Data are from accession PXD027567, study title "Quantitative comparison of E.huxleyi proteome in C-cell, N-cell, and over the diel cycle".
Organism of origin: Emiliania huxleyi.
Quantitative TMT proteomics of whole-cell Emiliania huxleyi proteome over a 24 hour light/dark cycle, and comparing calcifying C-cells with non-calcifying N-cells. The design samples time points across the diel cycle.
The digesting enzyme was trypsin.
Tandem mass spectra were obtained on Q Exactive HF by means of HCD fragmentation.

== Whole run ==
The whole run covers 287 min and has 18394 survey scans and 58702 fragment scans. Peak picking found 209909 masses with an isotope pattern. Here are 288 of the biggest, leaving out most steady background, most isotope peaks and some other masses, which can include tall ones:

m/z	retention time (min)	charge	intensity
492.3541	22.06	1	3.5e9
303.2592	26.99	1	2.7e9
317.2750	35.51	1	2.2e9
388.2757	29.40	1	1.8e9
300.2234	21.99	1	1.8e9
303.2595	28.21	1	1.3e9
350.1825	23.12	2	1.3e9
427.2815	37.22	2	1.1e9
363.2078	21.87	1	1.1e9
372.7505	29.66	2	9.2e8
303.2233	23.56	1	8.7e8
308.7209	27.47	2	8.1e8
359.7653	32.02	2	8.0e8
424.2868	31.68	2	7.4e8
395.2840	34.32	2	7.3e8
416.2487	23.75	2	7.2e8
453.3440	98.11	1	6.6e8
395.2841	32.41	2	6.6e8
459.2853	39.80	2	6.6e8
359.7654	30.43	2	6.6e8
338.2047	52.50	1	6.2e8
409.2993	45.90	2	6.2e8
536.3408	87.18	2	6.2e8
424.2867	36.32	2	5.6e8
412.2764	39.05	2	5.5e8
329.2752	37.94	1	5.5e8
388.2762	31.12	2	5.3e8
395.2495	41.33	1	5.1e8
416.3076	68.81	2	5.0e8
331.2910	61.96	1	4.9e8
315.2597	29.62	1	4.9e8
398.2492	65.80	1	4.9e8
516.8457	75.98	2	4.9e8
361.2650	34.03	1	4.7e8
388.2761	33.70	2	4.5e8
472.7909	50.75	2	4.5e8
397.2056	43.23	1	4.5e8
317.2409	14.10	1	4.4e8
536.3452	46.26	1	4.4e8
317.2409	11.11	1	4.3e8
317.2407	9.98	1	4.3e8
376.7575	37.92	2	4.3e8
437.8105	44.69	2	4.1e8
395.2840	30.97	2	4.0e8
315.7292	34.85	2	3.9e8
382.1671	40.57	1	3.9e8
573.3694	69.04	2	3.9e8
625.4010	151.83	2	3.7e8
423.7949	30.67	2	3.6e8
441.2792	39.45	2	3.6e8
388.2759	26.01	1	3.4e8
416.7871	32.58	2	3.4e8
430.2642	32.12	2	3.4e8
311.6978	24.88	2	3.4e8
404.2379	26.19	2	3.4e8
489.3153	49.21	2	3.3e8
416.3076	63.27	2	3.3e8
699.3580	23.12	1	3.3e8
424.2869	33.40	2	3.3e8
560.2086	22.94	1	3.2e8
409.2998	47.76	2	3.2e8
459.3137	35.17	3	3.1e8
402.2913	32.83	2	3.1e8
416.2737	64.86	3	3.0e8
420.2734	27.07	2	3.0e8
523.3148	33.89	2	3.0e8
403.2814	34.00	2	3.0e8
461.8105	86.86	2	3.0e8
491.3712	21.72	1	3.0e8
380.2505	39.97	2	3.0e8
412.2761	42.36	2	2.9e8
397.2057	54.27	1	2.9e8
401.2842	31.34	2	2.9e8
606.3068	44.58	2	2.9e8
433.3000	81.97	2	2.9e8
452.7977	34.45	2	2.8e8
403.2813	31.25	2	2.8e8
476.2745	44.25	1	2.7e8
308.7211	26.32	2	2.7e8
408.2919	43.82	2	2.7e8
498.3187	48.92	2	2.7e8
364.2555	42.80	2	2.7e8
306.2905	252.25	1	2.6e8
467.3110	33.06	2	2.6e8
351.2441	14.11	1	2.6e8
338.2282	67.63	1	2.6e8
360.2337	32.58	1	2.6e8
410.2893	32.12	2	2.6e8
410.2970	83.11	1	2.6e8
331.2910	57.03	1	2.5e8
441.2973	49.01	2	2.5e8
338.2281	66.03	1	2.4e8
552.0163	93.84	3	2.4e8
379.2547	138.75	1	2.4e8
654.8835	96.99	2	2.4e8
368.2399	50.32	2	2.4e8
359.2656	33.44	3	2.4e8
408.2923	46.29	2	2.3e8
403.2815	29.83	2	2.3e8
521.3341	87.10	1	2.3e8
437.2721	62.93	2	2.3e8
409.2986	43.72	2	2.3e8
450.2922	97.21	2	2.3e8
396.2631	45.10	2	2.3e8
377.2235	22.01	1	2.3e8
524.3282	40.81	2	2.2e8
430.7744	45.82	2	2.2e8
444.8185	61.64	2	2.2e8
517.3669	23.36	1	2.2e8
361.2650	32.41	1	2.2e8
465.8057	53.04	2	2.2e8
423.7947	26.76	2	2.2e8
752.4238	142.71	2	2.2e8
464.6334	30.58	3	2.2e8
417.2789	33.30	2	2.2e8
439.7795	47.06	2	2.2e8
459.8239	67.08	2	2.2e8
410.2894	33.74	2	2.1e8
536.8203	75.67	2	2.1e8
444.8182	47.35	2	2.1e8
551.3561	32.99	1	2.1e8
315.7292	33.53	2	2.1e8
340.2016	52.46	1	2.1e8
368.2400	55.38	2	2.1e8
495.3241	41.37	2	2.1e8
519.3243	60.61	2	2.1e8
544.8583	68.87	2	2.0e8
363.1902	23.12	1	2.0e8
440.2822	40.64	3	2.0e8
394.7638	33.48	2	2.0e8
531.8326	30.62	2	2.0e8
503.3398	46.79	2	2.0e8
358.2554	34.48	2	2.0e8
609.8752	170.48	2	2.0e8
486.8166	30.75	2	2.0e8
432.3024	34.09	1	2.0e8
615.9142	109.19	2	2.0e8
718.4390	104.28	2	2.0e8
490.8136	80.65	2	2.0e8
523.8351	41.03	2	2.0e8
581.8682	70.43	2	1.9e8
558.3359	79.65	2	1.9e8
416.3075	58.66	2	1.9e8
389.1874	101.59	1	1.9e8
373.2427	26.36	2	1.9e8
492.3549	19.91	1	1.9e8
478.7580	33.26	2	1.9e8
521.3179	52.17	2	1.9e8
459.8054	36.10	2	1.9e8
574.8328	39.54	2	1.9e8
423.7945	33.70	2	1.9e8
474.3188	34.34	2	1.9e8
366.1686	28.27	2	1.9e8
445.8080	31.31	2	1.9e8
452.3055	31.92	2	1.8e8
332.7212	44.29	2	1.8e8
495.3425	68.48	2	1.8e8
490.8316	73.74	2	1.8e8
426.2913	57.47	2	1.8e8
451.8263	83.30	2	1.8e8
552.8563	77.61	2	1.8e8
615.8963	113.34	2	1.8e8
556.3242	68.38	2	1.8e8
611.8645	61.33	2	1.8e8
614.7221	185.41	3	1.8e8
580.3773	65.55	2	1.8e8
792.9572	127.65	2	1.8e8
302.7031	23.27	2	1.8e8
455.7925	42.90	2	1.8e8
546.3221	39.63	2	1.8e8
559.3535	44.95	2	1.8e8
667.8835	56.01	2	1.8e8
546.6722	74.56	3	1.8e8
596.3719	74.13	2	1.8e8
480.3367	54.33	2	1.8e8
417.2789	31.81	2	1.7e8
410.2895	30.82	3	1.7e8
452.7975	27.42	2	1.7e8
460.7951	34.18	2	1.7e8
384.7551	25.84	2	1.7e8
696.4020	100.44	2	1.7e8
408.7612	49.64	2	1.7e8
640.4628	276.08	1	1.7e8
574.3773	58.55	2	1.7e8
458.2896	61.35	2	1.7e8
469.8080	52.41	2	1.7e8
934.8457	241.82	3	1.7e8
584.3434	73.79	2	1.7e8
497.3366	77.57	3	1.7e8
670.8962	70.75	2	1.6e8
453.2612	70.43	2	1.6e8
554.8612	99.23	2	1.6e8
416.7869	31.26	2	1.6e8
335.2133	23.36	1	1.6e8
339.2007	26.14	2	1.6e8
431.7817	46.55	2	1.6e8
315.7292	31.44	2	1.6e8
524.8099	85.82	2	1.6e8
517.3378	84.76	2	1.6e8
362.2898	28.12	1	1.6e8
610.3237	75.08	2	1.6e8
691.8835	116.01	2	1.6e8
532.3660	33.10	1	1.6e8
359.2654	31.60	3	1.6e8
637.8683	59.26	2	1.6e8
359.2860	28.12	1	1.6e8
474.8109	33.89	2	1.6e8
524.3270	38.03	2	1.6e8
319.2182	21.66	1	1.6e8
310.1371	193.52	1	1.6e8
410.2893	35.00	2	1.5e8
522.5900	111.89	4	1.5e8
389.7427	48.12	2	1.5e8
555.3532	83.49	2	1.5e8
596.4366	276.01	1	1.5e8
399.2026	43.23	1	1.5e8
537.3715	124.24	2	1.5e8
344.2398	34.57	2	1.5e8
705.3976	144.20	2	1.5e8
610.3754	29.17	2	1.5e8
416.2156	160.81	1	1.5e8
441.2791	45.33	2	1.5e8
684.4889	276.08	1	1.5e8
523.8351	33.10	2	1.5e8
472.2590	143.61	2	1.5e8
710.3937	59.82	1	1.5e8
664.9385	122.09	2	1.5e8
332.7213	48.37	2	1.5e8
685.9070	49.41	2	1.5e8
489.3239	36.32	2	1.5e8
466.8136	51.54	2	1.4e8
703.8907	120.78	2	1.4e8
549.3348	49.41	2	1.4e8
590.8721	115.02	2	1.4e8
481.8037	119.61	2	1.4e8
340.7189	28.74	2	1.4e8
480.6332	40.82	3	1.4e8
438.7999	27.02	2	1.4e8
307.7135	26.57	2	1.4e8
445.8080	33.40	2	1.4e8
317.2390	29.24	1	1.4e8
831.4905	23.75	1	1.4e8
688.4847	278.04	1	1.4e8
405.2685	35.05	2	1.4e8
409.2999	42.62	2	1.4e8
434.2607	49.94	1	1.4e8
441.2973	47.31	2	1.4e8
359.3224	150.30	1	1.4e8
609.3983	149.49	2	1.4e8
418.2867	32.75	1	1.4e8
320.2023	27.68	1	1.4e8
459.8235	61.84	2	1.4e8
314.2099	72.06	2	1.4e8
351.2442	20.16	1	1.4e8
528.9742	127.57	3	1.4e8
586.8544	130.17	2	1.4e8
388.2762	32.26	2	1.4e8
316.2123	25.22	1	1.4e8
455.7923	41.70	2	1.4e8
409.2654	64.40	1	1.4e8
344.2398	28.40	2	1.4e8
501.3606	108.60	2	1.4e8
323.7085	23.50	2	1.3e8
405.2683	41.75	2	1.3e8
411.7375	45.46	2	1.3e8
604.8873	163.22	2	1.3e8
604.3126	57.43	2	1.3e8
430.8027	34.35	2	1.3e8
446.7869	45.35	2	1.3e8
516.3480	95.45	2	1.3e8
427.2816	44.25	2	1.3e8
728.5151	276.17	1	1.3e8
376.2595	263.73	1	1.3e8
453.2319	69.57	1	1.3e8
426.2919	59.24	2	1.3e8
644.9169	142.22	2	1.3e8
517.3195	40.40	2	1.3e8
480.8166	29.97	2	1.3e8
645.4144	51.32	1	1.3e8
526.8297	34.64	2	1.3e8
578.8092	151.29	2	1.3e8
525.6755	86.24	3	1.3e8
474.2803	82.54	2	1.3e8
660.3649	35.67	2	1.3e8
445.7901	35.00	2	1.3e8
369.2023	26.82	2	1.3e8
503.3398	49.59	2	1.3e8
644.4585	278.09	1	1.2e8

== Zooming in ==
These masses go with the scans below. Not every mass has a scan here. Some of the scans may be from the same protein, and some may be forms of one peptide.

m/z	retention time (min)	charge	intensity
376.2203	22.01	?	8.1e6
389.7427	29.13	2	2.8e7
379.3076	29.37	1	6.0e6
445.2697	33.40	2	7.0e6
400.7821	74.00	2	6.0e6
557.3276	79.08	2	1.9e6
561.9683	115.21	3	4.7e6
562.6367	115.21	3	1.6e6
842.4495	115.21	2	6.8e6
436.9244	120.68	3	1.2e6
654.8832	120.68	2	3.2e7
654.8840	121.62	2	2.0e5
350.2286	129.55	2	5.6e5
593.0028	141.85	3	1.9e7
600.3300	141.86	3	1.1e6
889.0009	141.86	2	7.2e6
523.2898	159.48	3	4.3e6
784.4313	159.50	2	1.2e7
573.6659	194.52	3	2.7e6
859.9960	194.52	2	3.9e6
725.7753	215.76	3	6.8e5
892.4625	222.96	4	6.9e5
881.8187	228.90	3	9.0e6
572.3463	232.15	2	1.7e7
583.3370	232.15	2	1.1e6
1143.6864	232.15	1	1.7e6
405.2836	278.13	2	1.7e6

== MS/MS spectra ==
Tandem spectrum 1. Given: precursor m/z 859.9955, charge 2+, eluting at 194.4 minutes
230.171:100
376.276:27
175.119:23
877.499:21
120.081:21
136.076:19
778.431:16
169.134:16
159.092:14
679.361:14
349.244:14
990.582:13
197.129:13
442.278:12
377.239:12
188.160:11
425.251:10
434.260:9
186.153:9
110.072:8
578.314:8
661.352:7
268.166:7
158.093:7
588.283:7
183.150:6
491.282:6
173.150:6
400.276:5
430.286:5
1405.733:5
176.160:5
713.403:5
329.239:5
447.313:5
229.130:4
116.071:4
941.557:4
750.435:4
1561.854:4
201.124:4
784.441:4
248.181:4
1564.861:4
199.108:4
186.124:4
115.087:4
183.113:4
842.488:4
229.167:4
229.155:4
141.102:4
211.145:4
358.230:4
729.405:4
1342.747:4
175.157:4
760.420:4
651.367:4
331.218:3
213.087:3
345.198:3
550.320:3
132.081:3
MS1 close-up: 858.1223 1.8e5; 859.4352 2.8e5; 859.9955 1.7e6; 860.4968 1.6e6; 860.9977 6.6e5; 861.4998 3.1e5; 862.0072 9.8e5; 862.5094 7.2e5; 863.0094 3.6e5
Peptide: (+229.16)-FGGSTVVLWTPVAR (prob. 99%)
Protein: Glutathione peroxidase (EHUX00137_LOCUS47406, A0A6S9VZ09)
Peak assignments:
m/z 175.119: y1
m/z 442.278: y4
m/z 729.405: y6
m/z 842.488: y7
m/z 941.557: y8
m/z 1342.747: y13
m/z 377.239: b1
m/z 434.260: b2
m/z 491.282: b3
m/z 578.314: b4
m/z 679.361: b5
m/z 778.431: b6
m/z 877.499: b7
m/z 990.582: b8
m/z 158.093: y1-NH3
m/z 229.130: y2-NH3
m/z 425.251: y4-NH3
m/z 661.352: b5-H2O
m/z 760.420: b6-H2O
m/z 349.244: a1
m/z 550.320: a4
m/z 651.367: a5
m/z 750.435: a6
m/z 268.166: internal PVA
m/z 120.081: imm F
m/z 159.092: imm W
m/z 230.171: cleaved tag

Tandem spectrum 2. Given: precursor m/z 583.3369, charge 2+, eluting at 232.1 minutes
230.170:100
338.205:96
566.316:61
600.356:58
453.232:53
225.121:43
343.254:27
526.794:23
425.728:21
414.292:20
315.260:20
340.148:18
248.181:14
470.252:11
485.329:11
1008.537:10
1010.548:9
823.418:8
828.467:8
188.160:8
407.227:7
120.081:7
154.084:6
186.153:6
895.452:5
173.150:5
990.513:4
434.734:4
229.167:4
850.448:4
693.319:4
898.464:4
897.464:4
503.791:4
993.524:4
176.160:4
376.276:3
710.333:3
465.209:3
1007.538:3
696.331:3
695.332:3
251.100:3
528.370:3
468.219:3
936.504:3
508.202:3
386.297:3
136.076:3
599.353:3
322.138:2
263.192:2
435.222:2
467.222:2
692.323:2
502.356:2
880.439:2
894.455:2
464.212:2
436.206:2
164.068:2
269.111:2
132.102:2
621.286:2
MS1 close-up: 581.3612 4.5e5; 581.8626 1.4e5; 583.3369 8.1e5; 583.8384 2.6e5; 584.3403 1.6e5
Peptide: (+229.16)-IAADIDALL + a sodium ion in place of a proton (+21.982 Da) (site open) (prob. 90%)
Protein: Glutathione peroxidase (EHUX00137_LOCUS47406, A0A6S9VZ09)
Peak assignments:
m/z 132.102: y1
m/z 453.232: y4
m/z 566.316: y5
m/z 823.418: y8
m/z 343.254: b1
m/z 414.292: b2
m/z 485.329: b3
m/z 600.356: b4
m/z 850.448: b6
m/z 435.222: y4-H2O
m/z 315.260: a1
m/z 386.297: a2
m/z 322.138: internal ID(+21.98)A
m/z 230.170: cleaved tag

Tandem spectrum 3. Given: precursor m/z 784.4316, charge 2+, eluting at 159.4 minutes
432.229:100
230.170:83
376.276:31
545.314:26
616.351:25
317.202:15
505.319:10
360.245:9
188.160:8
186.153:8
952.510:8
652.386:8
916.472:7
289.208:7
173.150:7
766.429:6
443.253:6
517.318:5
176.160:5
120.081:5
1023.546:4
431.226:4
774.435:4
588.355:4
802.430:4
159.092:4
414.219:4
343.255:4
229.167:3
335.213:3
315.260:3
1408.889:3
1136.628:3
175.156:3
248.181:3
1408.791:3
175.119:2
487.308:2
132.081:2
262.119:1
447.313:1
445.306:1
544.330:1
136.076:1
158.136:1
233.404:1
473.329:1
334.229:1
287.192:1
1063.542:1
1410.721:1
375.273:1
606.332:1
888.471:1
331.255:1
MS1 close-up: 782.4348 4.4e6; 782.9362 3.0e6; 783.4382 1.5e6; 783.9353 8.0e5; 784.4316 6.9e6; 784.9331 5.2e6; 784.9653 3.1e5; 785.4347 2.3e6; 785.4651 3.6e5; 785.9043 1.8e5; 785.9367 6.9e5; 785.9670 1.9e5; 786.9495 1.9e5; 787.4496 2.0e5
Peptide: (+229.16)-SDIAWNFEK(+229.16) (prob. 99%)
Protein: Glutathione peroxidase (EHUX00137_LOCUS47406, A0A6S9VZ09)
Peak assignments:
m/z 376.276: y1
m/z 505.319: y2
m/z 652.386: y3
m/z 766.429: y4
m/z 952.510: y5
m/z 1023.546: y6
m/z 1136.628: y7
m/z 317.202: b1
m/z 432.229: b2
m/z 545.314: b3
m/z 616.351: b4
m/z 802.430: b5
m/z 916.472: b6
m/z 1063.542: b7
m/z 487.308: y2-H2O
m/z 414.219: b2-H2O
m/z 289.208: a1
m/z 517.318: a3
m/z 588.355: a4
m/z 774.435: a5
m/z 262.119: internal NF
m/z 120.081: imm F
m/z 159.092: imm W
m/z 230.170: cleaved tag

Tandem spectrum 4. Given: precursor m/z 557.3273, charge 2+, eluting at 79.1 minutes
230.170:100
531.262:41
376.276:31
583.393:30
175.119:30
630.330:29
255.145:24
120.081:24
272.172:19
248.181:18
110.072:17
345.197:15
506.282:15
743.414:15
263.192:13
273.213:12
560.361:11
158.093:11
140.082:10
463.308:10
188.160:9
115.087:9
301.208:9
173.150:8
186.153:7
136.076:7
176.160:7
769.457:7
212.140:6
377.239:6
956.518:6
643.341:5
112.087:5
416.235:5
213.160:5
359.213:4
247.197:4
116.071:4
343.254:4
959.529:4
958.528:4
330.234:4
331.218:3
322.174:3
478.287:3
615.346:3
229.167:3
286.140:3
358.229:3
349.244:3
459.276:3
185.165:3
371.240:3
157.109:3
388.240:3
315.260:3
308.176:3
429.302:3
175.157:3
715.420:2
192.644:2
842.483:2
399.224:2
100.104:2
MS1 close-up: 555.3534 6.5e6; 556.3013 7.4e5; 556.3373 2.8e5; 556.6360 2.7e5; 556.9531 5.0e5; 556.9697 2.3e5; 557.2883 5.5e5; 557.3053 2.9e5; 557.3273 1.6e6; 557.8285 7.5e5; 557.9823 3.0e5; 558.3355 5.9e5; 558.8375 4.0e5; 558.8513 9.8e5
Peptide: (+229.16)-DADVLVPR (prob. 99%)
Protein: Uncharacterized protein (EHUX00137_LOCUS2456, A0A7S3VYA4)
Peak assignments:
m/z 175.119: y1
m/z 272.172: y2
m/z 371.240: y3
m/z 583.393: y5
m/z 769.457: y7
m/z 345.197: b1
m/z 416.235: b2
m/z 531.262: b3
m/z 630.330: b4
m/z 743.414: b5
m/z 842.483: b6
m/z 157.109: y1-H2O
m/z 158.093: y1-NH3
m/z 255.145: y2-NH3
m/z 388.240: a2
m/z 715.420: a5
m/z 286.140: internal ADV
m/z 399.224: internal ADVL
m/z 112.087: imm R-NH3
m/z 230.170: cleaved tag

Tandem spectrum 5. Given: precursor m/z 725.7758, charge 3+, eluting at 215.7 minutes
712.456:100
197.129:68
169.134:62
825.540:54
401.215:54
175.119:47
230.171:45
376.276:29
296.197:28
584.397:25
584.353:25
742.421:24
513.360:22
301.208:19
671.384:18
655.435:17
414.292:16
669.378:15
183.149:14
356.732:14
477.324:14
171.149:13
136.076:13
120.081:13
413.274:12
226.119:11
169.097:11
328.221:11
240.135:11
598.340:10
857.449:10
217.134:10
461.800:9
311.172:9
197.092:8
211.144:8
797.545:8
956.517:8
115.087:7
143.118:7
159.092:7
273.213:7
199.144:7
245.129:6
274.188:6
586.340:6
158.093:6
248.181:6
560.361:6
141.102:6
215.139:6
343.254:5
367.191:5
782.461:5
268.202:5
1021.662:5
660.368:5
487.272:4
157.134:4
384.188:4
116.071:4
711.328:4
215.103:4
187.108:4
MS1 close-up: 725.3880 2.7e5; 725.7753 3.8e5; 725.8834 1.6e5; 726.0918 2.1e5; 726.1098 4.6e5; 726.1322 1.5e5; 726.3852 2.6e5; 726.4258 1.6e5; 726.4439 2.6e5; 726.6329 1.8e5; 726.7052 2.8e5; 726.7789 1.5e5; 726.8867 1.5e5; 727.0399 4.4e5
Peptide: (+229.16)-ALVAAGLPVVVVDASPAAAVR (prob. 99%)
Protein: Uncharacterized protein (EHUX00137_LOCUS2456, A0A7S3VYA4)
Peak assignments:
m/z 175.119: y1
m/z 274.188: y2
m/z 584.353: y6
m/z 671.384: y7
m/z 742.421: y8
m/z 857.449: y9
m/z 956.517: y10
m/z 301.208: b1
m/z 414.292: b2
m/z 513.360: b3
m/z 584.397: b4
m/z 655.435: b5
m/z 712.456: b6
m/z 825.540: b7
m/z 1021.662: b9
m/z 158.093: y1-NH3
m/z 273.213: a1
m/z 797.545: a7
m/z 240.135: internal PAA
m/z 296.197: internal PVV
m/z 311.172: internal PAAA
m/z 230.171: cleaved tag

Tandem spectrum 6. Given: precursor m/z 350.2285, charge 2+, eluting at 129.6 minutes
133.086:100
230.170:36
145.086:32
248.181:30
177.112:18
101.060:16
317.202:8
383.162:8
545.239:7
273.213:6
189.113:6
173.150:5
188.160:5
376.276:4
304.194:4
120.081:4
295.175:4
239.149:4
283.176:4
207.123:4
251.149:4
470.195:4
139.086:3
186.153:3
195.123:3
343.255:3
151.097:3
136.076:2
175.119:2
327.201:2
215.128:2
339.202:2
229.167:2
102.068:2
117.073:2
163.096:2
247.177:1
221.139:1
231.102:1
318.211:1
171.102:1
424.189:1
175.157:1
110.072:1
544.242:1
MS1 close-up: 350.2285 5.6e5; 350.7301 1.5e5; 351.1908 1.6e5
Peptide: none found

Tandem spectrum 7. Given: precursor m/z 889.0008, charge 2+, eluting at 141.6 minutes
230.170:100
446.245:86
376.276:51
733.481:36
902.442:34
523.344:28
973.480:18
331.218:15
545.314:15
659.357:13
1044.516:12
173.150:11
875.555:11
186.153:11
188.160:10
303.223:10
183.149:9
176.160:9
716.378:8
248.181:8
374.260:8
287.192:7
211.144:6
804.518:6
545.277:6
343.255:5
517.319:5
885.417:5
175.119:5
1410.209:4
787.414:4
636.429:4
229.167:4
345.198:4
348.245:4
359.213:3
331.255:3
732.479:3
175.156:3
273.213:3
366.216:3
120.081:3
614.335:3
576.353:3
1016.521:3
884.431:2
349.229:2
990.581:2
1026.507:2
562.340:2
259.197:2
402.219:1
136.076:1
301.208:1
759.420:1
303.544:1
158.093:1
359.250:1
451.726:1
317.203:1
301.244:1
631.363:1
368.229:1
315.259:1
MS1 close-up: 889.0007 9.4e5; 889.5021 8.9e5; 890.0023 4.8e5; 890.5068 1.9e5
Peptide: (+229.16)-TDVNGADAAPLFK(+229.16) (prob. 99%)
Protein: Glutathione peroxidase (EHUX00137_LOCUS47406, A0A6S9VZ09)
Peak assignments:
m/z 376.276: y1
m/z 523.344: y2
m/z 636.429: y3
m/z 733.481: y4
m/z 804.518: y5
m/z 875.555: y6
m/z 990.581: y7
m/z 331.218: b1
m/z 446.245: b2
m/z 545.314: b3
m/z 659.357: b4
m/z 716.378: b5
m/z 787.414: b6
m/z 902.442: b7
m/z 973.480: b8
m/z 1044.516: b9
m/z 359.250: y1-NH3
m/z 884.431: b7-H2O
m/z 885.417: b7-NH3
m/z 1026.507: b9-H2O
m/z 303.223: a1
m/z 517.319: a3
m/z 631.363: a4
m/z 759.420: a6
m/z 1016.521: a9
m/z 183.149: internal PL-CO
m/z 211.144: internal PL
m/z 120.081: imm F
m/z 230.170: cleaved tag

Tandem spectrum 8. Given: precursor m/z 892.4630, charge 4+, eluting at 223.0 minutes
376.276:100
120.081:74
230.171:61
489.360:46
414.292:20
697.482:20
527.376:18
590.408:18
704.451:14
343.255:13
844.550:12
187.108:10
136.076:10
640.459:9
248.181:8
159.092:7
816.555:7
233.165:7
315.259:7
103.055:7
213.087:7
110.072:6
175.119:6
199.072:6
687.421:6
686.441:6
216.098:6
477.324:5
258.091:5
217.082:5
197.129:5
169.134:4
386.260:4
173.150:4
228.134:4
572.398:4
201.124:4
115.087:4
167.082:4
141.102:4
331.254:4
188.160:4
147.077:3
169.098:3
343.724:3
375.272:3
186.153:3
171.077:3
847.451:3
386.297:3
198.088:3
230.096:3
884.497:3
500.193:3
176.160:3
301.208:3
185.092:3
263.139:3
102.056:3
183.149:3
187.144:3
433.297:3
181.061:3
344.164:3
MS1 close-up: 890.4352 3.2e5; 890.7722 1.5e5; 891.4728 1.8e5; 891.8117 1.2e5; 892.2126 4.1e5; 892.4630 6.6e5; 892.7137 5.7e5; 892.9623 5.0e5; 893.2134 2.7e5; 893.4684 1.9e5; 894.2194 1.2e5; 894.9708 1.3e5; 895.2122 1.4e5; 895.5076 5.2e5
Peptide: (+229.16)-LAILGFPC(+57.02)NQFGHQTNEDNSEFLNTLK(+229.16) with an M+1 precursor (prob. 90%)
Protein: Glutathione peroxidase (EHUX00137_LOCUS47406, A0A6S9VZ09)
Peak assignments:
m/z 376.276: y1
m/z 489.360: y2
m/z 590.408: y3
m/z 704.451: y4
m/z 343.255: b1
m/z 414.292: b2
m/z 527.376: b3
m/z 640.459: b4
m/z 697.482: b5
m/z 844.550: b6
m/z 572.398: y3-H2O
m/z 686.441: y4-H2O
m/z 687.421: y4-NH3
m/z 343.724: y4-H2O^2
m/z 315.259: a1
m/z 386.297: a2
m/z 816.555: a6
m/z 198.088: internal TN-H2O
m/z 199.072: internal SE-H2O
m/z 216.098: internal TN
m/z 217.082: internal SE
m/z 228.134: internal LN
m/z 230.096: internal PC(+57.02)-CO
m/z 258.091: internal PC(+57.02)
m/z 500.193: internal PC(+57.02)NQ
m/z 102.056: imm E
m/z 110.072: imm H
m/z 120.081: imm F
m/z 230.171: cleaved tag

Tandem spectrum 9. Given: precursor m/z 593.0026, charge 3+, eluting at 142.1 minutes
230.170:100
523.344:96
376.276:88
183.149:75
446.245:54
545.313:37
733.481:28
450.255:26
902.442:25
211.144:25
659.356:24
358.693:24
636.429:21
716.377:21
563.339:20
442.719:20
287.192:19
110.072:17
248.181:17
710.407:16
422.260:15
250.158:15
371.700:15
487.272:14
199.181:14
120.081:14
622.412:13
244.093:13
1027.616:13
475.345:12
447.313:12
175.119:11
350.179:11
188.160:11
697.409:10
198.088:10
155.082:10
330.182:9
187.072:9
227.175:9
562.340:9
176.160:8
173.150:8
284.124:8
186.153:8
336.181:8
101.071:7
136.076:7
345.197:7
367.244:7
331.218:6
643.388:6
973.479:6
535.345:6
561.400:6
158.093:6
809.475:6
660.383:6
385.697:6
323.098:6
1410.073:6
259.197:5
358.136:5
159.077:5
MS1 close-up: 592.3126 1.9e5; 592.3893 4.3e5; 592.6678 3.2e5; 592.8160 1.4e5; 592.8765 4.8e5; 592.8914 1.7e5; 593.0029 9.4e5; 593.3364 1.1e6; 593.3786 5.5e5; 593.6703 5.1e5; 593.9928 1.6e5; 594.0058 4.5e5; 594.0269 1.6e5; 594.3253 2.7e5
Same neutral mass as scan 7, at another charge and at about the same time. Shared peaks include that scan's b4, b5, b7, b8, y1, y2, y3 and y4.
Peptide: (+229.16)-TDVNGADAAPLFK(+229.16) (prob. 99%)
Protein: Glutathione peroxidase (EHUX00137_LOCUS47406, A0A6S9VZ09)
Peak assignments:
m/z 376.276: y1
m/z 523.344: y2
m/z 636.429: y3
m/z 733.481: y4
m/z 367.244: y4^2
m/z 331.218: b1
m/z 446.245: b2
m/z 545.313: b3
m/z 659.356: b4
m/z 716.377: b5
m/z 902.442: b7
m/z 973.479: b8
m/z 244.093: internal GAD
m/z 358.136: internal NGAD
m/z 120.081: imm F
m/z 230.170: cleaved tag

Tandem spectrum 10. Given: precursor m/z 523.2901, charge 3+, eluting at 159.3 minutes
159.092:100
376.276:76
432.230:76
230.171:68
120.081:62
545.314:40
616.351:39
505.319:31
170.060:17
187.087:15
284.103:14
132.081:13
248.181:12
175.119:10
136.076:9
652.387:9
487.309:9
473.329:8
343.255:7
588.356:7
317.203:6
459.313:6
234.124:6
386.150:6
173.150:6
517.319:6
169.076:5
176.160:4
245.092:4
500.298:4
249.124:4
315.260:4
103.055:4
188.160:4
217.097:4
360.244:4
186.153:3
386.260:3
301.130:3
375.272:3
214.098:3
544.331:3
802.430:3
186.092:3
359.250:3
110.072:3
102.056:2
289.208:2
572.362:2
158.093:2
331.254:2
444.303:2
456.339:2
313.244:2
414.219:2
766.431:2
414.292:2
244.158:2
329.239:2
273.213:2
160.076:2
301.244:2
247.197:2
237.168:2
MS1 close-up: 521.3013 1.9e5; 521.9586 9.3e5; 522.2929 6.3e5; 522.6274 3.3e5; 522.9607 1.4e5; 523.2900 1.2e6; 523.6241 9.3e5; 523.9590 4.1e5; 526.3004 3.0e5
Same neutral mass as scan 3, in a different charge state and at about the same time. Recurring here: that scan's b2, b3, b4, b5, y1, y2, y3 and y4.
Peptide: (+229.16)-SDIAWNFEK(+229.16) (prob. 99%)
Protein: Glutathione peroxidase (EHUX00137_LOCUS47406, A0A6S9VZ09)
Peak assignments:
m/z 376.276: y1
m/z 505.319: y2
m/z 652.387: y3
m/z 766.431: y4
m/z 317.203: b1
m/z 432.230: b2
m/z 545.314: b3
m/z 616.351: b4
m/z 802.430: b5
m/z 359.250: y1-NH3
m/z 487.309: y2-H2O
m/z 244.158: y2-H2O^2
m/z 414.219: b2-H2O
m/z 289.208: a1
m/z 517.319: a3
m/z 588.356: a4
m/z 301.130: internal WN
m/z 102.056: imm E
m/z 120.081: imm F
m/z 159.092: imm W
m/z 230.171: cleaved tag

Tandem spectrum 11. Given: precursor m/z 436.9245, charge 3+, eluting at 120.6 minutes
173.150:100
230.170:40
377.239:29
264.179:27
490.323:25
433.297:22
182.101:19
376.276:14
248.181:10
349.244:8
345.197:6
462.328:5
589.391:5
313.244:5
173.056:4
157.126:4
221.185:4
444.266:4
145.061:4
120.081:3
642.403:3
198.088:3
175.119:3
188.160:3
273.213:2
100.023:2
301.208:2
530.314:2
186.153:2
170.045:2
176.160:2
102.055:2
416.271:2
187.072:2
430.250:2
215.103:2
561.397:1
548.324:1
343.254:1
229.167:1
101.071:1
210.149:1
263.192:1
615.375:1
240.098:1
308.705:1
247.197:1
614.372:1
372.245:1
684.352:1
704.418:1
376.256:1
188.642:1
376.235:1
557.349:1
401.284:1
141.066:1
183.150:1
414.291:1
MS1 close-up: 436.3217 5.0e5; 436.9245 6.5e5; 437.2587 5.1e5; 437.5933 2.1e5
Peptide: (+229.16)-FLVDGDGK(+229.16) (prob. 99%)
Protein: Glutathione peroxidase (EHUX00137_LOCUS47406, A0A6S9VZ09)
Peak assignments:
m/z 376.276: y1
m/z 188.642: y1^2
m/z 433.297: y2
m/z 548.324: y3
m/z 377.239: b1
m/z 490.323: b2
m/z 589.391: b3
m/z 704.418: b4
m/z 416.271: y2-NH3
m/z 530.314: y3-H2O
m/z 349.244: a1
m/z 462.328: a2
m/z 561.397: a3
m/z 120.081: imm F
m/z 230.170: cleaved tag

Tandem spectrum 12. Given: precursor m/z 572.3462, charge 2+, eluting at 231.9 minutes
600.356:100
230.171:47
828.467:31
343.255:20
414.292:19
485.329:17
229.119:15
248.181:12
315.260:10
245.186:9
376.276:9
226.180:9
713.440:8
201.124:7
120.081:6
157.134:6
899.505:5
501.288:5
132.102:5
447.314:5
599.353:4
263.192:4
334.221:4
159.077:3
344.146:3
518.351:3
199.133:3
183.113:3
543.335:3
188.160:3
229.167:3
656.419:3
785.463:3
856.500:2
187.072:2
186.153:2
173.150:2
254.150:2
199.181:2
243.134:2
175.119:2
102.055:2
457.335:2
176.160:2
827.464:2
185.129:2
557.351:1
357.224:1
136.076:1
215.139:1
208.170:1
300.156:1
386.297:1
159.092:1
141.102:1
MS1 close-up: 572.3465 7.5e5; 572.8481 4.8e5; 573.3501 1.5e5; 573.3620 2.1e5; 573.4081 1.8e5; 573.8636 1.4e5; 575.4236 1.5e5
Compared with scan 2, this peptide measures about 21.98 Da lighter. The peaks in common include that scan's b1, b2, b3, b4 and y1. Moved by the same mass: scan 2's b6 to 828.467.
Peptide: (+229.16)-IAADIDALL (prob. 99%)
Protein: Glutathione peroxidase (EHUX00137_LOCUS47406, A0A6S9VZ09)
Peak assignments:
m/z 132.102: y1
m/z 245.186: y2
m/z 343.255: b1
m/z 414.292: b2
m/z 485.329: b3
m/z 600.356: b4
m/z 713.440: b5
m/z 828.467: b6
m/z 899.505: b7
m/z 315.260: a1
m/z 386.297: a2
m/z 457.335: a3
m/z 157.134: internal AL-CO
m/z 159.077: internal AD-CO
m/z 185.129: internal AL
m/z 187.072: internal AD
m/z 201.124: internal DI-CO
m/z 229.119: internal DI
m/z 300.156: internal ADI
m/z 344.146: internal DID
m/z 230.171: cleaved tag

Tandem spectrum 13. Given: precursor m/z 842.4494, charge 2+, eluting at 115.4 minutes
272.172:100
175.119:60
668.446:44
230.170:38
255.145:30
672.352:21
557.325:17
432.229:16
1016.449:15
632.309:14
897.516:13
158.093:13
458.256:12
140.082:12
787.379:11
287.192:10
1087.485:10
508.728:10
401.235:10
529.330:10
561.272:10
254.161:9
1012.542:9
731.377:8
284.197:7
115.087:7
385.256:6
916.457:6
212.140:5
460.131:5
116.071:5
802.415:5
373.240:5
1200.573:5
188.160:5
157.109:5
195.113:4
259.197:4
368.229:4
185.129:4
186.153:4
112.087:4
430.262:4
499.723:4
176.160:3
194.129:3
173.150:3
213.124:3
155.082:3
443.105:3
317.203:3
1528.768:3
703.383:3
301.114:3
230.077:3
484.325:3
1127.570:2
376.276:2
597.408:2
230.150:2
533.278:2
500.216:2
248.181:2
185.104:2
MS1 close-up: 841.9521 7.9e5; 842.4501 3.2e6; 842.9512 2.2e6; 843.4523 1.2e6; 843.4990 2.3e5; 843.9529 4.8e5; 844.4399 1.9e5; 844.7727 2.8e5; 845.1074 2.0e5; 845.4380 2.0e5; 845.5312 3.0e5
Peptide: (+229.16)-GNGVDDNDALVLPR (prob. 99%)
Protein: Glutathione peroxidase (EHUX00137_LOCUS47406, A0A6S9VZ09)
Peak assignments:
m/z 175.119: y1
m/z 272.172: y2
m/z 385.256: y3
m/z 484.325: y4
m/z 597.408: y5
m/z 668.446: y6
m/z 897.516: y8
m/z 1012.542: y9
m/z 1127.570: y10
m/z 287.192: b1
m/z 401.235: b2
m/z 458.256: b3
m/z 557.325: b4
m/z 672.352: b5
m/z 787.379: b6
m/z 1016.449: b8
m/z 1087.485: b9
m/z 1200.573: b10
m/z 157.109: y1-H2O
m/z 158.093: y1-NH3
m/z 254.161: y2-H2O
m/z 255.145: y2-NH3
m/z 368.229: y3-NH3
m/z 259.197: a1
m/z 373.240: a2
m/z 430.262: a3
m/z 529.330: a4
m/z 185.129: internal AL
m/z 230.077: internal DN
m/z 284.197: internal ALV
m/z 301.114: internal NDA
m/z 460.131: internal DDND
m/z 112.087: imm R-NH3
m/z 230.170: cleaved tag

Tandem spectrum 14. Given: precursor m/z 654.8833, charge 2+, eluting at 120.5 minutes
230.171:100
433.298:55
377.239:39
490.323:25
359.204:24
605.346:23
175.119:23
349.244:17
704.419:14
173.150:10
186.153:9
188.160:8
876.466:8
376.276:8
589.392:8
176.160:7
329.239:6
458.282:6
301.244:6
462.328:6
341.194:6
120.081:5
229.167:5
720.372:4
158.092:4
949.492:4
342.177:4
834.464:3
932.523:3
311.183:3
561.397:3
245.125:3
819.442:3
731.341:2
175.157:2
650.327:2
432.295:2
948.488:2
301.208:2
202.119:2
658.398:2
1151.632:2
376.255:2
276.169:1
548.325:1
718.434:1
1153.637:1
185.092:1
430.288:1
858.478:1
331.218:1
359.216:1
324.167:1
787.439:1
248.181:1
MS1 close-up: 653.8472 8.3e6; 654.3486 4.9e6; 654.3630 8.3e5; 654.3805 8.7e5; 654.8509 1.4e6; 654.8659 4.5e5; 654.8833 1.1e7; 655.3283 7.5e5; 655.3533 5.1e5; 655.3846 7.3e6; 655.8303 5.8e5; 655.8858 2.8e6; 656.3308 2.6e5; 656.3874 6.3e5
The same neutral mass as scan 11, in a different charge state and at about the same time. Shared peaks include scan 11's b1, b2, b3, b4, y1, y2 and y3.
Peptide: (+229.16)-FLVDGDGK(+229.16) (prob. 99%)
Protein: Glutathione peroxidase (EHUX00137_LOCUS47406, A0A6S9VZ09)
Peak assignments:
m/z 376.276: y1
m/z 433.298: y2
m/z 548.325: y3
m/z 605.346: y4
m/z 720.372: y5
m/z 819.442: y6
m/z 932.523: y7
m/z 377.239: b1
m/z 490.323: b2
m/z 589.392: b3
m/z 704.419: b4
m/z 876.466: b6
m/z 349.244: a1
m/z 462.328: a2
m/z 561.397: a3
m/z 120.081: imm F
m/z 230.171: cleaved tag

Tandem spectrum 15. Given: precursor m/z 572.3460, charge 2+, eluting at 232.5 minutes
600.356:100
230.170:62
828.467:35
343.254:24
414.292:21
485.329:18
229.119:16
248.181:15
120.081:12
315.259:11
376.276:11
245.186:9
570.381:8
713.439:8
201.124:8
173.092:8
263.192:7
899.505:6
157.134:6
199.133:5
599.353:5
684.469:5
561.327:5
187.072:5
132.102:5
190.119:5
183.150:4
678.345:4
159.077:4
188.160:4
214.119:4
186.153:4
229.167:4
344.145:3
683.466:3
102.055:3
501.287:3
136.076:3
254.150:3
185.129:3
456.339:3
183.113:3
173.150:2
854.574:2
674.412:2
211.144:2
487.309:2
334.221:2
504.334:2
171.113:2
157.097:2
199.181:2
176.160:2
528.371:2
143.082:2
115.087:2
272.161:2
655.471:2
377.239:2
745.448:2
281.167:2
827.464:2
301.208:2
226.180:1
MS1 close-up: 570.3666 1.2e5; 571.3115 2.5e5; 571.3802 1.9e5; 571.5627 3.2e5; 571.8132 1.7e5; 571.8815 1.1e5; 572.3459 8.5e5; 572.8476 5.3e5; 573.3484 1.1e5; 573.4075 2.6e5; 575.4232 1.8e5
Same precursor as scan 12. Recurring here: that scan's b2, b3, b4, b5, b6, b7, y1 and y2.
Peptide: (+229.16)-IAADIDALL (prob. 99%)
Protein: Glutathione peroxidase (EHUX00137_LOCUS47406, A0A6S9VZ09)
Peak assignments:
m/z 132.102: y1
m/z 245.186: y2
m/z 343.254: b1
m/z 414.292: b2
m/z 485.329: b3
m/z 600.356: b4
m/z 713.439: b5
m/z 828.467: b6
m/z 899.505: b7
m/z 315.259: a1
m/z 115.087: internal AA-CO
m/z 143.082: internal AA
m/z 157.134: internal AL-CO
m/z 159.077: internal AD-CO
m/z 185.129: internal AL
m/z 187.072: internal AD
m/z 201.124: internal DI-CO
m/z 229.119: internal DI
m/z 344.145: internal DID
m/z 230.170: cleaved tag

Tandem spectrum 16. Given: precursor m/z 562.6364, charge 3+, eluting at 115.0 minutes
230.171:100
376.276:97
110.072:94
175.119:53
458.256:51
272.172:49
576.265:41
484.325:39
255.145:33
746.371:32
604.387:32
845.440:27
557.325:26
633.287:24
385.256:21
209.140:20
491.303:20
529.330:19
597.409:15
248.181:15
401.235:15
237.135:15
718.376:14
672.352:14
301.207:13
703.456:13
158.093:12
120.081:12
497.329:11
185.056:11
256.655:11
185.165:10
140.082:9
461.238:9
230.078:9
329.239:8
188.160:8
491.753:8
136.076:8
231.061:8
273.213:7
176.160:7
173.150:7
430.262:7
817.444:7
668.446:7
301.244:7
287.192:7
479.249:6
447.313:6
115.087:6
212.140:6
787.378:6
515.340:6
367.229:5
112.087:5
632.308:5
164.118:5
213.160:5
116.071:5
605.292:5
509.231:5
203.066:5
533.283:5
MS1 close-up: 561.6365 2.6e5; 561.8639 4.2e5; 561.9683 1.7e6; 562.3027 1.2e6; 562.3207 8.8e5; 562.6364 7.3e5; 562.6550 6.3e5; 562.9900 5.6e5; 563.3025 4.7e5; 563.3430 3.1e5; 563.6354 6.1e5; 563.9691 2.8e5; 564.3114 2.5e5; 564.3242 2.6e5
Peptide: (+229.16)-GNGVDDNDALVLPR with an M+2 precursor (prob. 99%)
Protein: Glutathione peroxidase (EHUX00137_LOCUS47406, A0A6S9VZ09)
Peak assignments:
m/z 175.119: y1
m/z 272.172: y2
m/z 385.256: y3
m/z 484.325: y4
m/z 597.409: y5
m/z 668.446: y6
m/z 287.192: b1
m/z 401.235: b2
m/z 458.256: b3
m/z 557.325: b4
m/z 672.352: b5
m/z 787.378: b6
m/z 158.093: y1-NH3
m/z 255.145: y2-NH3
m/z 430.262: a3
m/z 529.330: a4
m/z 112.087: imm R-NH3
m/z 230.171: cleaved tag

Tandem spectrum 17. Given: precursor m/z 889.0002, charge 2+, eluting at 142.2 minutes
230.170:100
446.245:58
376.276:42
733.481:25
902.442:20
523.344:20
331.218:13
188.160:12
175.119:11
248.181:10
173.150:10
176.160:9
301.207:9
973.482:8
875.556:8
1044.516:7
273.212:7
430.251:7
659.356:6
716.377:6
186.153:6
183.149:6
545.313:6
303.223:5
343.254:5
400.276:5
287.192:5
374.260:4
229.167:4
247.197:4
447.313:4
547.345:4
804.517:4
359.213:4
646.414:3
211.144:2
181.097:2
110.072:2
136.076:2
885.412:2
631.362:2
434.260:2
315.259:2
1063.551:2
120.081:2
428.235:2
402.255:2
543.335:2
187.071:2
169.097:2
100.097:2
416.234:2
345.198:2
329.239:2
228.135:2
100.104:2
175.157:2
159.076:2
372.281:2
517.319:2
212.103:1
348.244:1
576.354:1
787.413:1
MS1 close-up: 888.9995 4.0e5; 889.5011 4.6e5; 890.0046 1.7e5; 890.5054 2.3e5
The same neutral mass as scan 9, in a different charge state and at about the same time. Shared peaks include that scan's b3, b4, b5, b7, b8, y1, y2 and y4.
Peptide: (+229.16)-TDVNGADAAPLFK(+229.16) (prob. 99%)
Protein: Glutathione peroxidase (EHUX00137_LOCUS47406, A0A6S9VZ09)
Peak assignments:
m/z 376.276: y1
m/z 523.344: y2
m/z 733.481: y4
m/z 804.517: y5
m/z 875.556: y6
m/z 331.218: b1
m/z 446.245: b2
m/z 545.313: b3
m/z 659.356: b4
m/z 716.377: b5
m/z 787.413: b6
m/z 902.442: b7
m/z 973.482: b8
m/z 1044.516: b9
m/z 428.235: b2-H2O
m/z 885.412: b7-NH3
m/z 303.223: a1
m/z 517.319: a3
m/z 631.362: a4
m/z 159.076: internal AD-CO
m/z 169.097: internal AP
m/z 183.149: internal PL-CO
m/z 187.071: internal AD
m/z 211.144: internal PL
m/z 120.081: imm F
m/z 230.170: cleaved tag

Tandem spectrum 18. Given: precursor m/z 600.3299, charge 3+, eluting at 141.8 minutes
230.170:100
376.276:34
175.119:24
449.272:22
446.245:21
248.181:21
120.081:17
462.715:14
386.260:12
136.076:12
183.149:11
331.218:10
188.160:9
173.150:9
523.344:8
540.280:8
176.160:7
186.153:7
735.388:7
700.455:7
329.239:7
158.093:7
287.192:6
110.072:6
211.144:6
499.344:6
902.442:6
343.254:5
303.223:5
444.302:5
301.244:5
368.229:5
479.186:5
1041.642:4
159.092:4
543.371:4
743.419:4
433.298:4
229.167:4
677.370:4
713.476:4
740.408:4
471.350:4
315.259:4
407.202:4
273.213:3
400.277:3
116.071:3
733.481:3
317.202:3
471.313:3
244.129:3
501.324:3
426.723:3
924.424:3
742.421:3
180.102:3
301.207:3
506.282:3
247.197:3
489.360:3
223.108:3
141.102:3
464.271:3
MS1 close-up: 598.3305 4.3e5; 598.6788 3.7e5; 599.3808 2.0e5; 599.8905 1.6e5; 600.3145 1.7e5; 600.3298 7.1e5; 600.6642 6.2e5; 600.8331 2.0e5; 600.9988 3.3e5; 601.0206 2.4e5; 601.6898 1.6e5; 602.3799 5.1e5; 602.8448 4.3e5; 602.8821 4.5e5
Compared with scan 7, the neutral mass is about 21.98 Da heavier. The peaks in common include that scan's b1, b2, y1, y2 and y4. Shifted by that mass: that scan's b7 to 924.424.
Peptide: (+229.16)-TDVNGADAAPLFK(+229.16) with a sodium ion in place of a proton (+21.982 Da); the site is not settled (prob. 90%)
Protein: Glutathione peroxidase (EHUX00137_LOCUS47406, A0A6S9VZ09)
Peak assignments:
m/z 376.276: y1
m/z 523.344: y2
m/z 733.481: y4
m/z 677.370: y11^2
m/z 331.218: b1
m/z 446.245: b2
m/z 924.424: b7
m/z 303.223: a1
m/z 120.081: imm F
m/z 230.170: cleaved tag

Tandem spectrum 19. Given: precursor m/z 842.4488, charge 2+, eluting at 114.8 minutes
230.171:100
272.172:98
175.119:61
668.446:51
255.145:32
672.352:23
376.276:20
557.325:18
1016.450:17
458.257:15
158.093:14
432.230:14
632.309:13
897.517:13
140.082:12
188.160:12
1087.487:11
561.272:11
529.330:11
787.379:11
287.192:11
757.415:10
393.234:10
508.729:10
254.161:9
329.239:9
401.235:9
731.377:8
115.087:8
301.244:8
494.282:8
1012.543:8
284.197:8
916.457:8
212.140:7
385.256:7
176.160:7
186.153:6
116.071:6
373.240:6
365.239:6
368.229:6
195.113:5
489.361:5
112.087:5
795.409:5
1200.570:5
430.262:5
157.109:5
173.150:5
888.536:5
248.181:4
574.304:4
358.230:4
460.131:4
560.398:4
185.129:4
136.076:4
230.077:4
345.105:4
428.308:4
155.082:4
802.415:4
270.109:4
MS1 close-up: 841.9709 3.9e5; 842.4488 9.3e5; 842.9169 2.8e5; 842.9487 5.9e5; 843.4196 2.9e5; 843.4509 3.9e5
Same precursor as scan 13. The peaks in common include that scan's b9, b10, y1, y2, y3, y6, y8 and y9.
Peptide: (+229.16)-GNGVDDNDALVLPR (prob. 99%)
Protein: Glutathione peroxidase (EHUX00137_LOCUS47406, A0A6S9VZ09)
Peak assignments:
m/z 175.119: y1
m/z 272.172: y2
m/z 385.256: y3
m/z 668.446: y6
m/z 897.517: y8
m/z 1012.543: y9
m/z 287.192: b1
m/z 401.235: b2
m/z 458.257: b3
m/z 557.325: b4
m/z 672.352: b5
m/z 787.379: b6
m/z 1016.450: b8
m/z 1087.487: b9
m/z 1200.570: b10
m/z 157.109: y1-H2O
m/z 158.093: y1-NH3
m/z 254.161: y2-H2O
m/z 255.145: y2-NH3
m/z 368.229: y3-NH3
m/z 373.240: a2
m/z 430.262: a3
m/z 529.330: a4
m/z 185.129: internal AL
m/z 230.077: internal DN
m/z 284.197: internal ALV
m/z 345.105: internal DDN
m/z 460.131: internal DDND
m/z 112.087: imm R-NH3
m/z 230.171: cleaved tag

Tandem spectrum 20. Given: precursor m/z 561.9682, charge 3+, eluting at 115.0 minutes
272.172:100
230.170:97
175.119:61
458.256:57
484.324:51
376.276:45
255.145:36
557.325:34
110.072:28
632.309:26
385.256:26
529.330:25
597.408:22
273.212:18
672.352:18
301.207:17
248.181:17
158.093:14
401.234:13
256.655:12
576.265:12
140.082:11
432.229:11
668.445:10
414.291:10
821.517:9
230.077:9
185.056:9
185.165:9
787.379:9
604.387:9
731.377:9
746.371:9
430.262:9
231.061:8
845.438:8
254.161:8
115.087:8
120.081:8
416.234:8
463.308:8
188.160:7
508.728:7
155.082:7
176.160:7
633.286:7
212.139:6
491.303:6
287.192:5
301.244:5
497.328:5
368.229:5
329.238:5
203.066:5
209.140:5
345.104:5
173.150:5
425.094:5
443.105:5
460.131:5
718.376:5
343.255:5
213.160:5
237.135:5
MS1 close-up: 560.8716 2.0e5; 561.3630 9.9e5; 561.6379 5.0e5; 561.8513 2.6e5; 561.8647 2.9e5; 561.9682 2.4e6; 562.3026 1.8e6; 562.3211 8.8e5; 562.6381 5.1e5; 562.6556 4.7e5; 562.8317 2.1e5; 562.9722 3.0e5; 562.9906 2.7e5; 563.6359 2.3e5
The same neutral mass as scan 19, at another charge and at about the same time. Recurring here: scan 19's b3, b4, b5, b6, y1, y2, y3 and y6.
Peptide: (+229.16)-GNGVDDNDALVLPR (prob. 99%)
Protein: Glutathione peroxidase (EHUX00137_LOCUS47406, A0A6S9VZ09)
Peak assignments:
m/z 175.119: y1
m/z 272.172: y2
m/z 385.256: y3
m/z 484.324: y4
m/z 597.408: y5
m/z 668.445: y6
m/z 287.192: b1
m/z 401.234: b2
m/z 458.256: b3
m/z 557.325: b4
m/z 672.352: b5
m/z 787.379: b6
m/z 158.093: y1-NH3
m/z 254.161: y2-H2O
m/z 255.145: y2-NH3
m/z 368.229: y3-NH3
m/z 430.262: a3
m/z 529.330: a4
m/z 185.165: internal LV-CO
m/z 203.066: internal DD-CO
m/z 213.160: internal LV
m/z 230.077: internal DN
m/z 231.061: internal DD
m/z 345.104: internal DDN
m/z 460.131: internal DDND
m/z 230.170: cleaved tag

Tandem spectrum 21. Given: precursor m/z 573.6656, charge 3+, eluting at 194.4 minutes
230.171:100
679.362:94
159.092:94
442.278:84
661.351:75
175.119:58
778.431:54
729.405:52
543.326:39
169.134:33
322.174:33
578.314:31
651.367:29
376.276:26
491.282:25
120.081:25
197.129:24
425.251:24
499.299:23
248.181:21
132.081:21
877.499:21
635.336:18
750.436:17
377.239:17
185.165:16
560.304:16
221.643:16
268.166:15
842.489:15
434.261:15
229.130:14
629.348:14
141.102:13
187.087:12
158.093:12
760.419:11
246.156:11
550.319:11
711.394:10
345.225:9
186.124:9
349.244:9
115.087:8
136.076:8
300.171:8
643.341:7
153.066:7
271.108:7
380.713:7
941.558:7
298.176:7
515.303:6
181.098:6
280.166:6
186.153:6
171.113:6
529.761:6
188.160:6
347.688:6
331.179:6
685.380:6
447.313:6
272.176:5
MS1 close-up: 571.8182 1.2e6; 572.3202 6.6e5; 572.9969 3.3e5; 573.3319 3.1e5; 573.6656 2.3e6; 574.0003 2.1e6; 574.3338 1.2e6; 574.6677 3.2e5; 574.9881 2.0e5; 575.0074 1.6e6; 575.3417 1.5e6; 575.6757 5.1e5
Same neutral mass as scan 1, at another charge and at about the same time. The peaks in common include scan 1's b5, b6, b7, y1, y4, y6, y7 and y8.
Peptide: (+229.16)-FGGSTVVLWTPVAR (prob. 99%)
Protein: Glutathione peroxidase (EHUX00137_LOCUS47406, A0A6S9VZ09)
Peak assignments:
m/z 175.119: y1
m/z 246.156: y2
m/z 345.225: y3
m/z 442.278: y4
m/z 221.643: y4^2
m/z 543.326: y5
m/z 729.405: y6
m/z 842.489: y7
m/z 941.558: y8
m/z 377.239: b1
m/z 434.261: b2
m/z 491.282: b3
m/z 578.314: b4
m/z 679.362: b5
m/z 778.431: b6
m/z 877.499: b7
m/z 158.093: y1-NH3
m/z 229.130: y2-NH3
m/z 425.251: y4-NH3
m/z 711.394: y6-H2O
m/z 560.304: b4-H2O
m/z 661.351: b5-H2O
m/z 760.419: b6-H2O
m/z 349.244: a1
m/z 550.319: a4
m/z 651.367: a5
m/z 750.436: a6
m/z 169.134: internal PV-CO
m/z 171.113: internal VA
m/z 197.129: internal PV
m/z 268.166: internal PVA
m/z 272.176: internal LW-CO
m/z 280.166: internal TPV-H2O
m/z 298.176: internal TPV
m/z 300.171: internal LW
m/z 120.081: imm F
m/z 159.092: imm W
m/z 230.171: cleaved tag

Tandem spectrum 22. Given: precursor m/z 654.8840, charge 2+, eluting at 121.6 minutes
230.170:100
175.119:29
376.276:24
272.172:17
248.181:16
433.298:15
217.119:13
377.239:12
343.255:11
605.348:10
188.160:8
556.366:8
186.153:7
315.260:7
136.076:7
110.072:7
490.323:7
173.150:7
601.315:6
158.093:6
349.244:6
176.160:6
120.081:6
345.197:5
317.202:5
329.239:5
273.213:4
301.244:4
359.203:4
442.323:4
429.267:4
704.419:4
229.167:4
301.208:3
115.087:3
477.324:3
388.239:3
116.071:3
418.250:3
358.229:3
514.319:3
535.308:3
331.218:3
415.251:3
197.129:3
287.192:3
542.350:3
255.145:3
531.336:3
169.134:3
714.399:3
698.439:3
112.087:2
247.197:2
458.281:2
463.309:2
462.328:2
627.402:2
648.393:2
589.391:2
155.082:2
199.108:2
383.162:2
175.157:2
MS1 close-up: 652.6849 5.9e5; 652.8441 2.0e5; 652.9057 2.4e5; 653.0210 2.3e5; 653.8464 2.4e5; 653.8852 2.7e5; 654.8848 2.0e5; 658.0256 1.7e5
Same precursor as scan 14. Shared peaks include that scan's b1, b2, b3, b4, y1, y2 and y4.
Peptide: (+229.16)-FLVDGDGK(+229.16) (prob. 99%)
Protein: Glutathione peroxidase (EHUX00137_LOCUS47406, A0A6S9VZ09)
Peak assignments:
m/z 376.276: y1
m/z 433.298: y2
m/z 605.348: y4
m/z 377.239: b1
m/z 490.323: b2
m/z 589.391: b3
m/z 704.419: b4
m/z 349.244: a1
m/z 462.328: a2
m/z 120.081: imm F
m/z 230.170: cleaved tag

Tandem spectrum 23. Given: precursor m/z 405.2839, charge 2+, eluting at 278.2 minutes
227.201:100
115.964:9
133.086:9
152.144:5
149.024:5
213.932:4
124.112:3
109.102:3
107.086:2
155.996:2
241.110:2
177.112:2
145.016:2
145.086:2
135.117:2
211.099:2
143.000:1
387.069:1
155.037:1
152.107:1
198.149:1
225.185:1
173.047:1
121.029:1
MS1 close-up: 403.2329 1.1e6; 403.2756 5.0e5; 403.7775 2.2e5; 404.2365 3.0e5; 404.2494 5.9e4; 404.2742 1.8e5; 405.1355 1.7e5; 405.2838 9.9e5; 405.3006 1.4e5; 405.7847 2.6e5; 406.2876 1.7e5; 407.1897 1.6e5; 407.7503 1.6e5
Peptide: no reliable match

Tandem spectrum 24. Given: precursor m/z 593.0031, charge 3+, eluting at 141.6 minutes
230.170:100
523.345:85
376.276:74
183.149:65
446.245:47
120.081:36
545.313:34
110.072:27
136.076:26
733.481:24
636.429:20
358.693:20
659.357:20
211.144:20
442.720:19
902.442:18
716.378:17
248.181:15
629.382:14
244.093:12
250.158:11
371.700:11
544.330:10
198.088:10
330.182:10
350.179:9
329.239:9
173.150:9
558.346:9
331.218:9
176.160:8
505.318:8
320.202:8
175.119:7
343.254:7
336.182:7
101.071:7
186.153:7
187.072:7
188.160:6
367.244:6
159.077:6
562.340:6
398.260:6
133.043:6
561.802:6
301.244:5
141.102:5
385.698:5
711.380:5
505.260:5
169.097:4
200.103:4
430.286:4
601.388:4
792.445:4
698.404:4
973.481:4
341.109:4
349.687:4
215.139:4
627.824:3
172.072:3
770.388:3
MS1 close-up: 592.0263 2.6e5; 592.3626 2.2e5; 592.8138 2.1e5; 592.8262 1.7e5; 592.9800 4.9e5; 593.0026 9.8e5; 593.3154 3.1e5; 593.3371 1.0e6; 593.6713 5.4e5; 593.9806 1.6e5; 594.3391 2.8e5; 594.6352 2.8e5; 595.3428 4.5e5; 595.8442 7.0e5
Same neutral mass as scan 7, at another charge and at about the same time. Shared peaks include that scan's b4, b5, b7, b8, y1, y2, y3 and y4.
Peptide: (+229.16)-TDVNGADAAPLFK(+229.16) (prob. 99%)
Protein: Glutathione peroxidase (EHUX00137_LOCUS47406, A0A6S9VZ09)
Peak assignments:
m/z 376.276: y1
m/z 523.345: y2
m/z 636.429: y3
m/z 733.481: y4
m/z 367.244: y4^2
m/z 331.218: b1
m/z 446.245: b2
m/z 545.313: b3
m/z 659.357: b4
m/z 716.378: b5
m/z 902.442: b7
m/z 973.481: b8
m/z 770.388: b6-NH3
m/z 141.102: internal AP-CO
m/z 159.077: internal AD-CO
m/z 169.097: internal AP
m/z 172.072: internal NG
m/z 183.149: internal PL-CO
m/z 187.072: internal AD
m/z 211.144: internal PL
m/z 244.093: internal GAD
m/z 120.081: imm F
m/z 230.170: cleaved tag

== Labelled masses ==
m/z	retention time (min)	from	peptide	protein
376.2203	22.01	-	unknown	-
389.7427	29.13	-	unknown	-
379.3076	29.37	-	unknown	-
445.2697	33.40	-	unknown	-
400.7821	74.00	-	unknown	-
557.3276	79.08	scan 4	(+229.16)-DADVLVPR	Uncharacterized protein (A0A7S3VYA4)
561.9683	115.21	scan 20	(+229.16)-GNGVDDNDALVLPR	Glutathione peroxidase (A0A6S9VZ09)
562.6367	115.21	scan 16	(+229.16)-GNGVDDNDALVLPR with an M+2 precursor	Glutathione peroxidase (A0A6S9VZ09)
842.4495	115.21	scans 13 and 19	(+229.16)-GNGVDDNDALVLPR	Glutathione peroxidase (A0A6S9VZ09)
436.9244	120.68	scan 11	(+229.16)-FLVDGDGK(+229.16)	Glutathione peroxidase (A0A6S9VZ09)
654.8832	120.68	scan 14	(+229.16)-FLVDGDGK(+229.16)	Glutathione peroxidase (A0A6S9VZ09)
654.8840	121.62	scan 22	(+229.16)-FLVDGDGK(+229.16)	Glutathione peroxidase (A0A6S9VZ09)
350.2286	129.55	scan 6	unknown	-
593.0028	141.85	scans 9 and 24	(+229.16)-TDVNGADAAPLFK(+229.16)	Glutathione peroxidase (A0A6S9VZ09)
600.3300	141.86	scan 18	(+229.16)-TDVNGADAAPLFK(+229.16) + a sodium ion in place of a proton (+21.982 Da) (site open)	Glutathione peroxidase (A0A6S9VZ09)
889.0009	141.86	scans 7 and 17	(+229.16)-TDVNGADAAPLFK(+229.16)	Glutathione peroxidase (A0A6S9VZ09)
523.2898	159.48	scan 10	(+229.16)-SDIAWNFEK(+229.16)	Glutathione peroxidase (A0A6S9VZ09)
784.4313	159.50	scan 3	(+229.16)-SDIAWNFEK(+229.16)	Glutathione peroxidase (A0A6S9VZ09)
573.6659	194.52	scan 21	(+229.16)-FGGSTVVLWTPVAR	Glutathione peroxidase (A0A6S9VZ09)
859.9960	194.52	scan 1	(+229.16)-FGGSTVVLWTPVAR	Glutathione peroxidase (A0A6S9VZ09)
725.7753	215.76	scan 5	(+229.16)-ALVAAGLPVVVVDASPAAAVR	Uncharacterized protein (A0A7S3VYA4)
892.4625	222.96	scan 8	(+229.16)-LAILGFPC(+57.02)NQFGHQTNEDNSEFLNTLK(+229.16) with an M+1 precursor	Glutathione peroxidase (A0A6S9VZ09)
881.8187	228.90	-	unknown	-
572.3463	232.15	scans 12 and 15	(+229.16)-IAADIDALL	Glutathione peroxidase (A0A6S9VZ09)
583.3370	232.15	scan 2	(+229.16)-IAADIDALL with a sodium ion in place of a proton (+21.982 Da); the site is not settled	Glutathione peroxidase (A0A6S9VZ09)
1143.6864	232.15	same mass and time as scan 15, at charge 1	(+229.16)-IAADIDALL	Glutathione peroxidase (A0A6S9VZ09)
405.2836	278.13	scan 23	unknown	-

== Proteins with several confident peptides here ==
- Scans 1, 2, 3, 7, 8, 9, 10, 11, 12, 13, 14, 15, 16, 17, 18, 19, 20, 21, 22 and 24: 7 peptides of Glutathione peroxidase (EHUX00137_LOCUS47406, A0A6S9VZ09). These scans cover residues 12-38, 58-70, 88-101, 104-134 and 148-156 of its 156 residues.
- Scans 4 and 5: 2 peptides of Uncharacterized protein (EHUX00137_LOCUS2456, A0A7S3VYA4). These scans cover residues 37-57 and 122-129 of its 258 residues.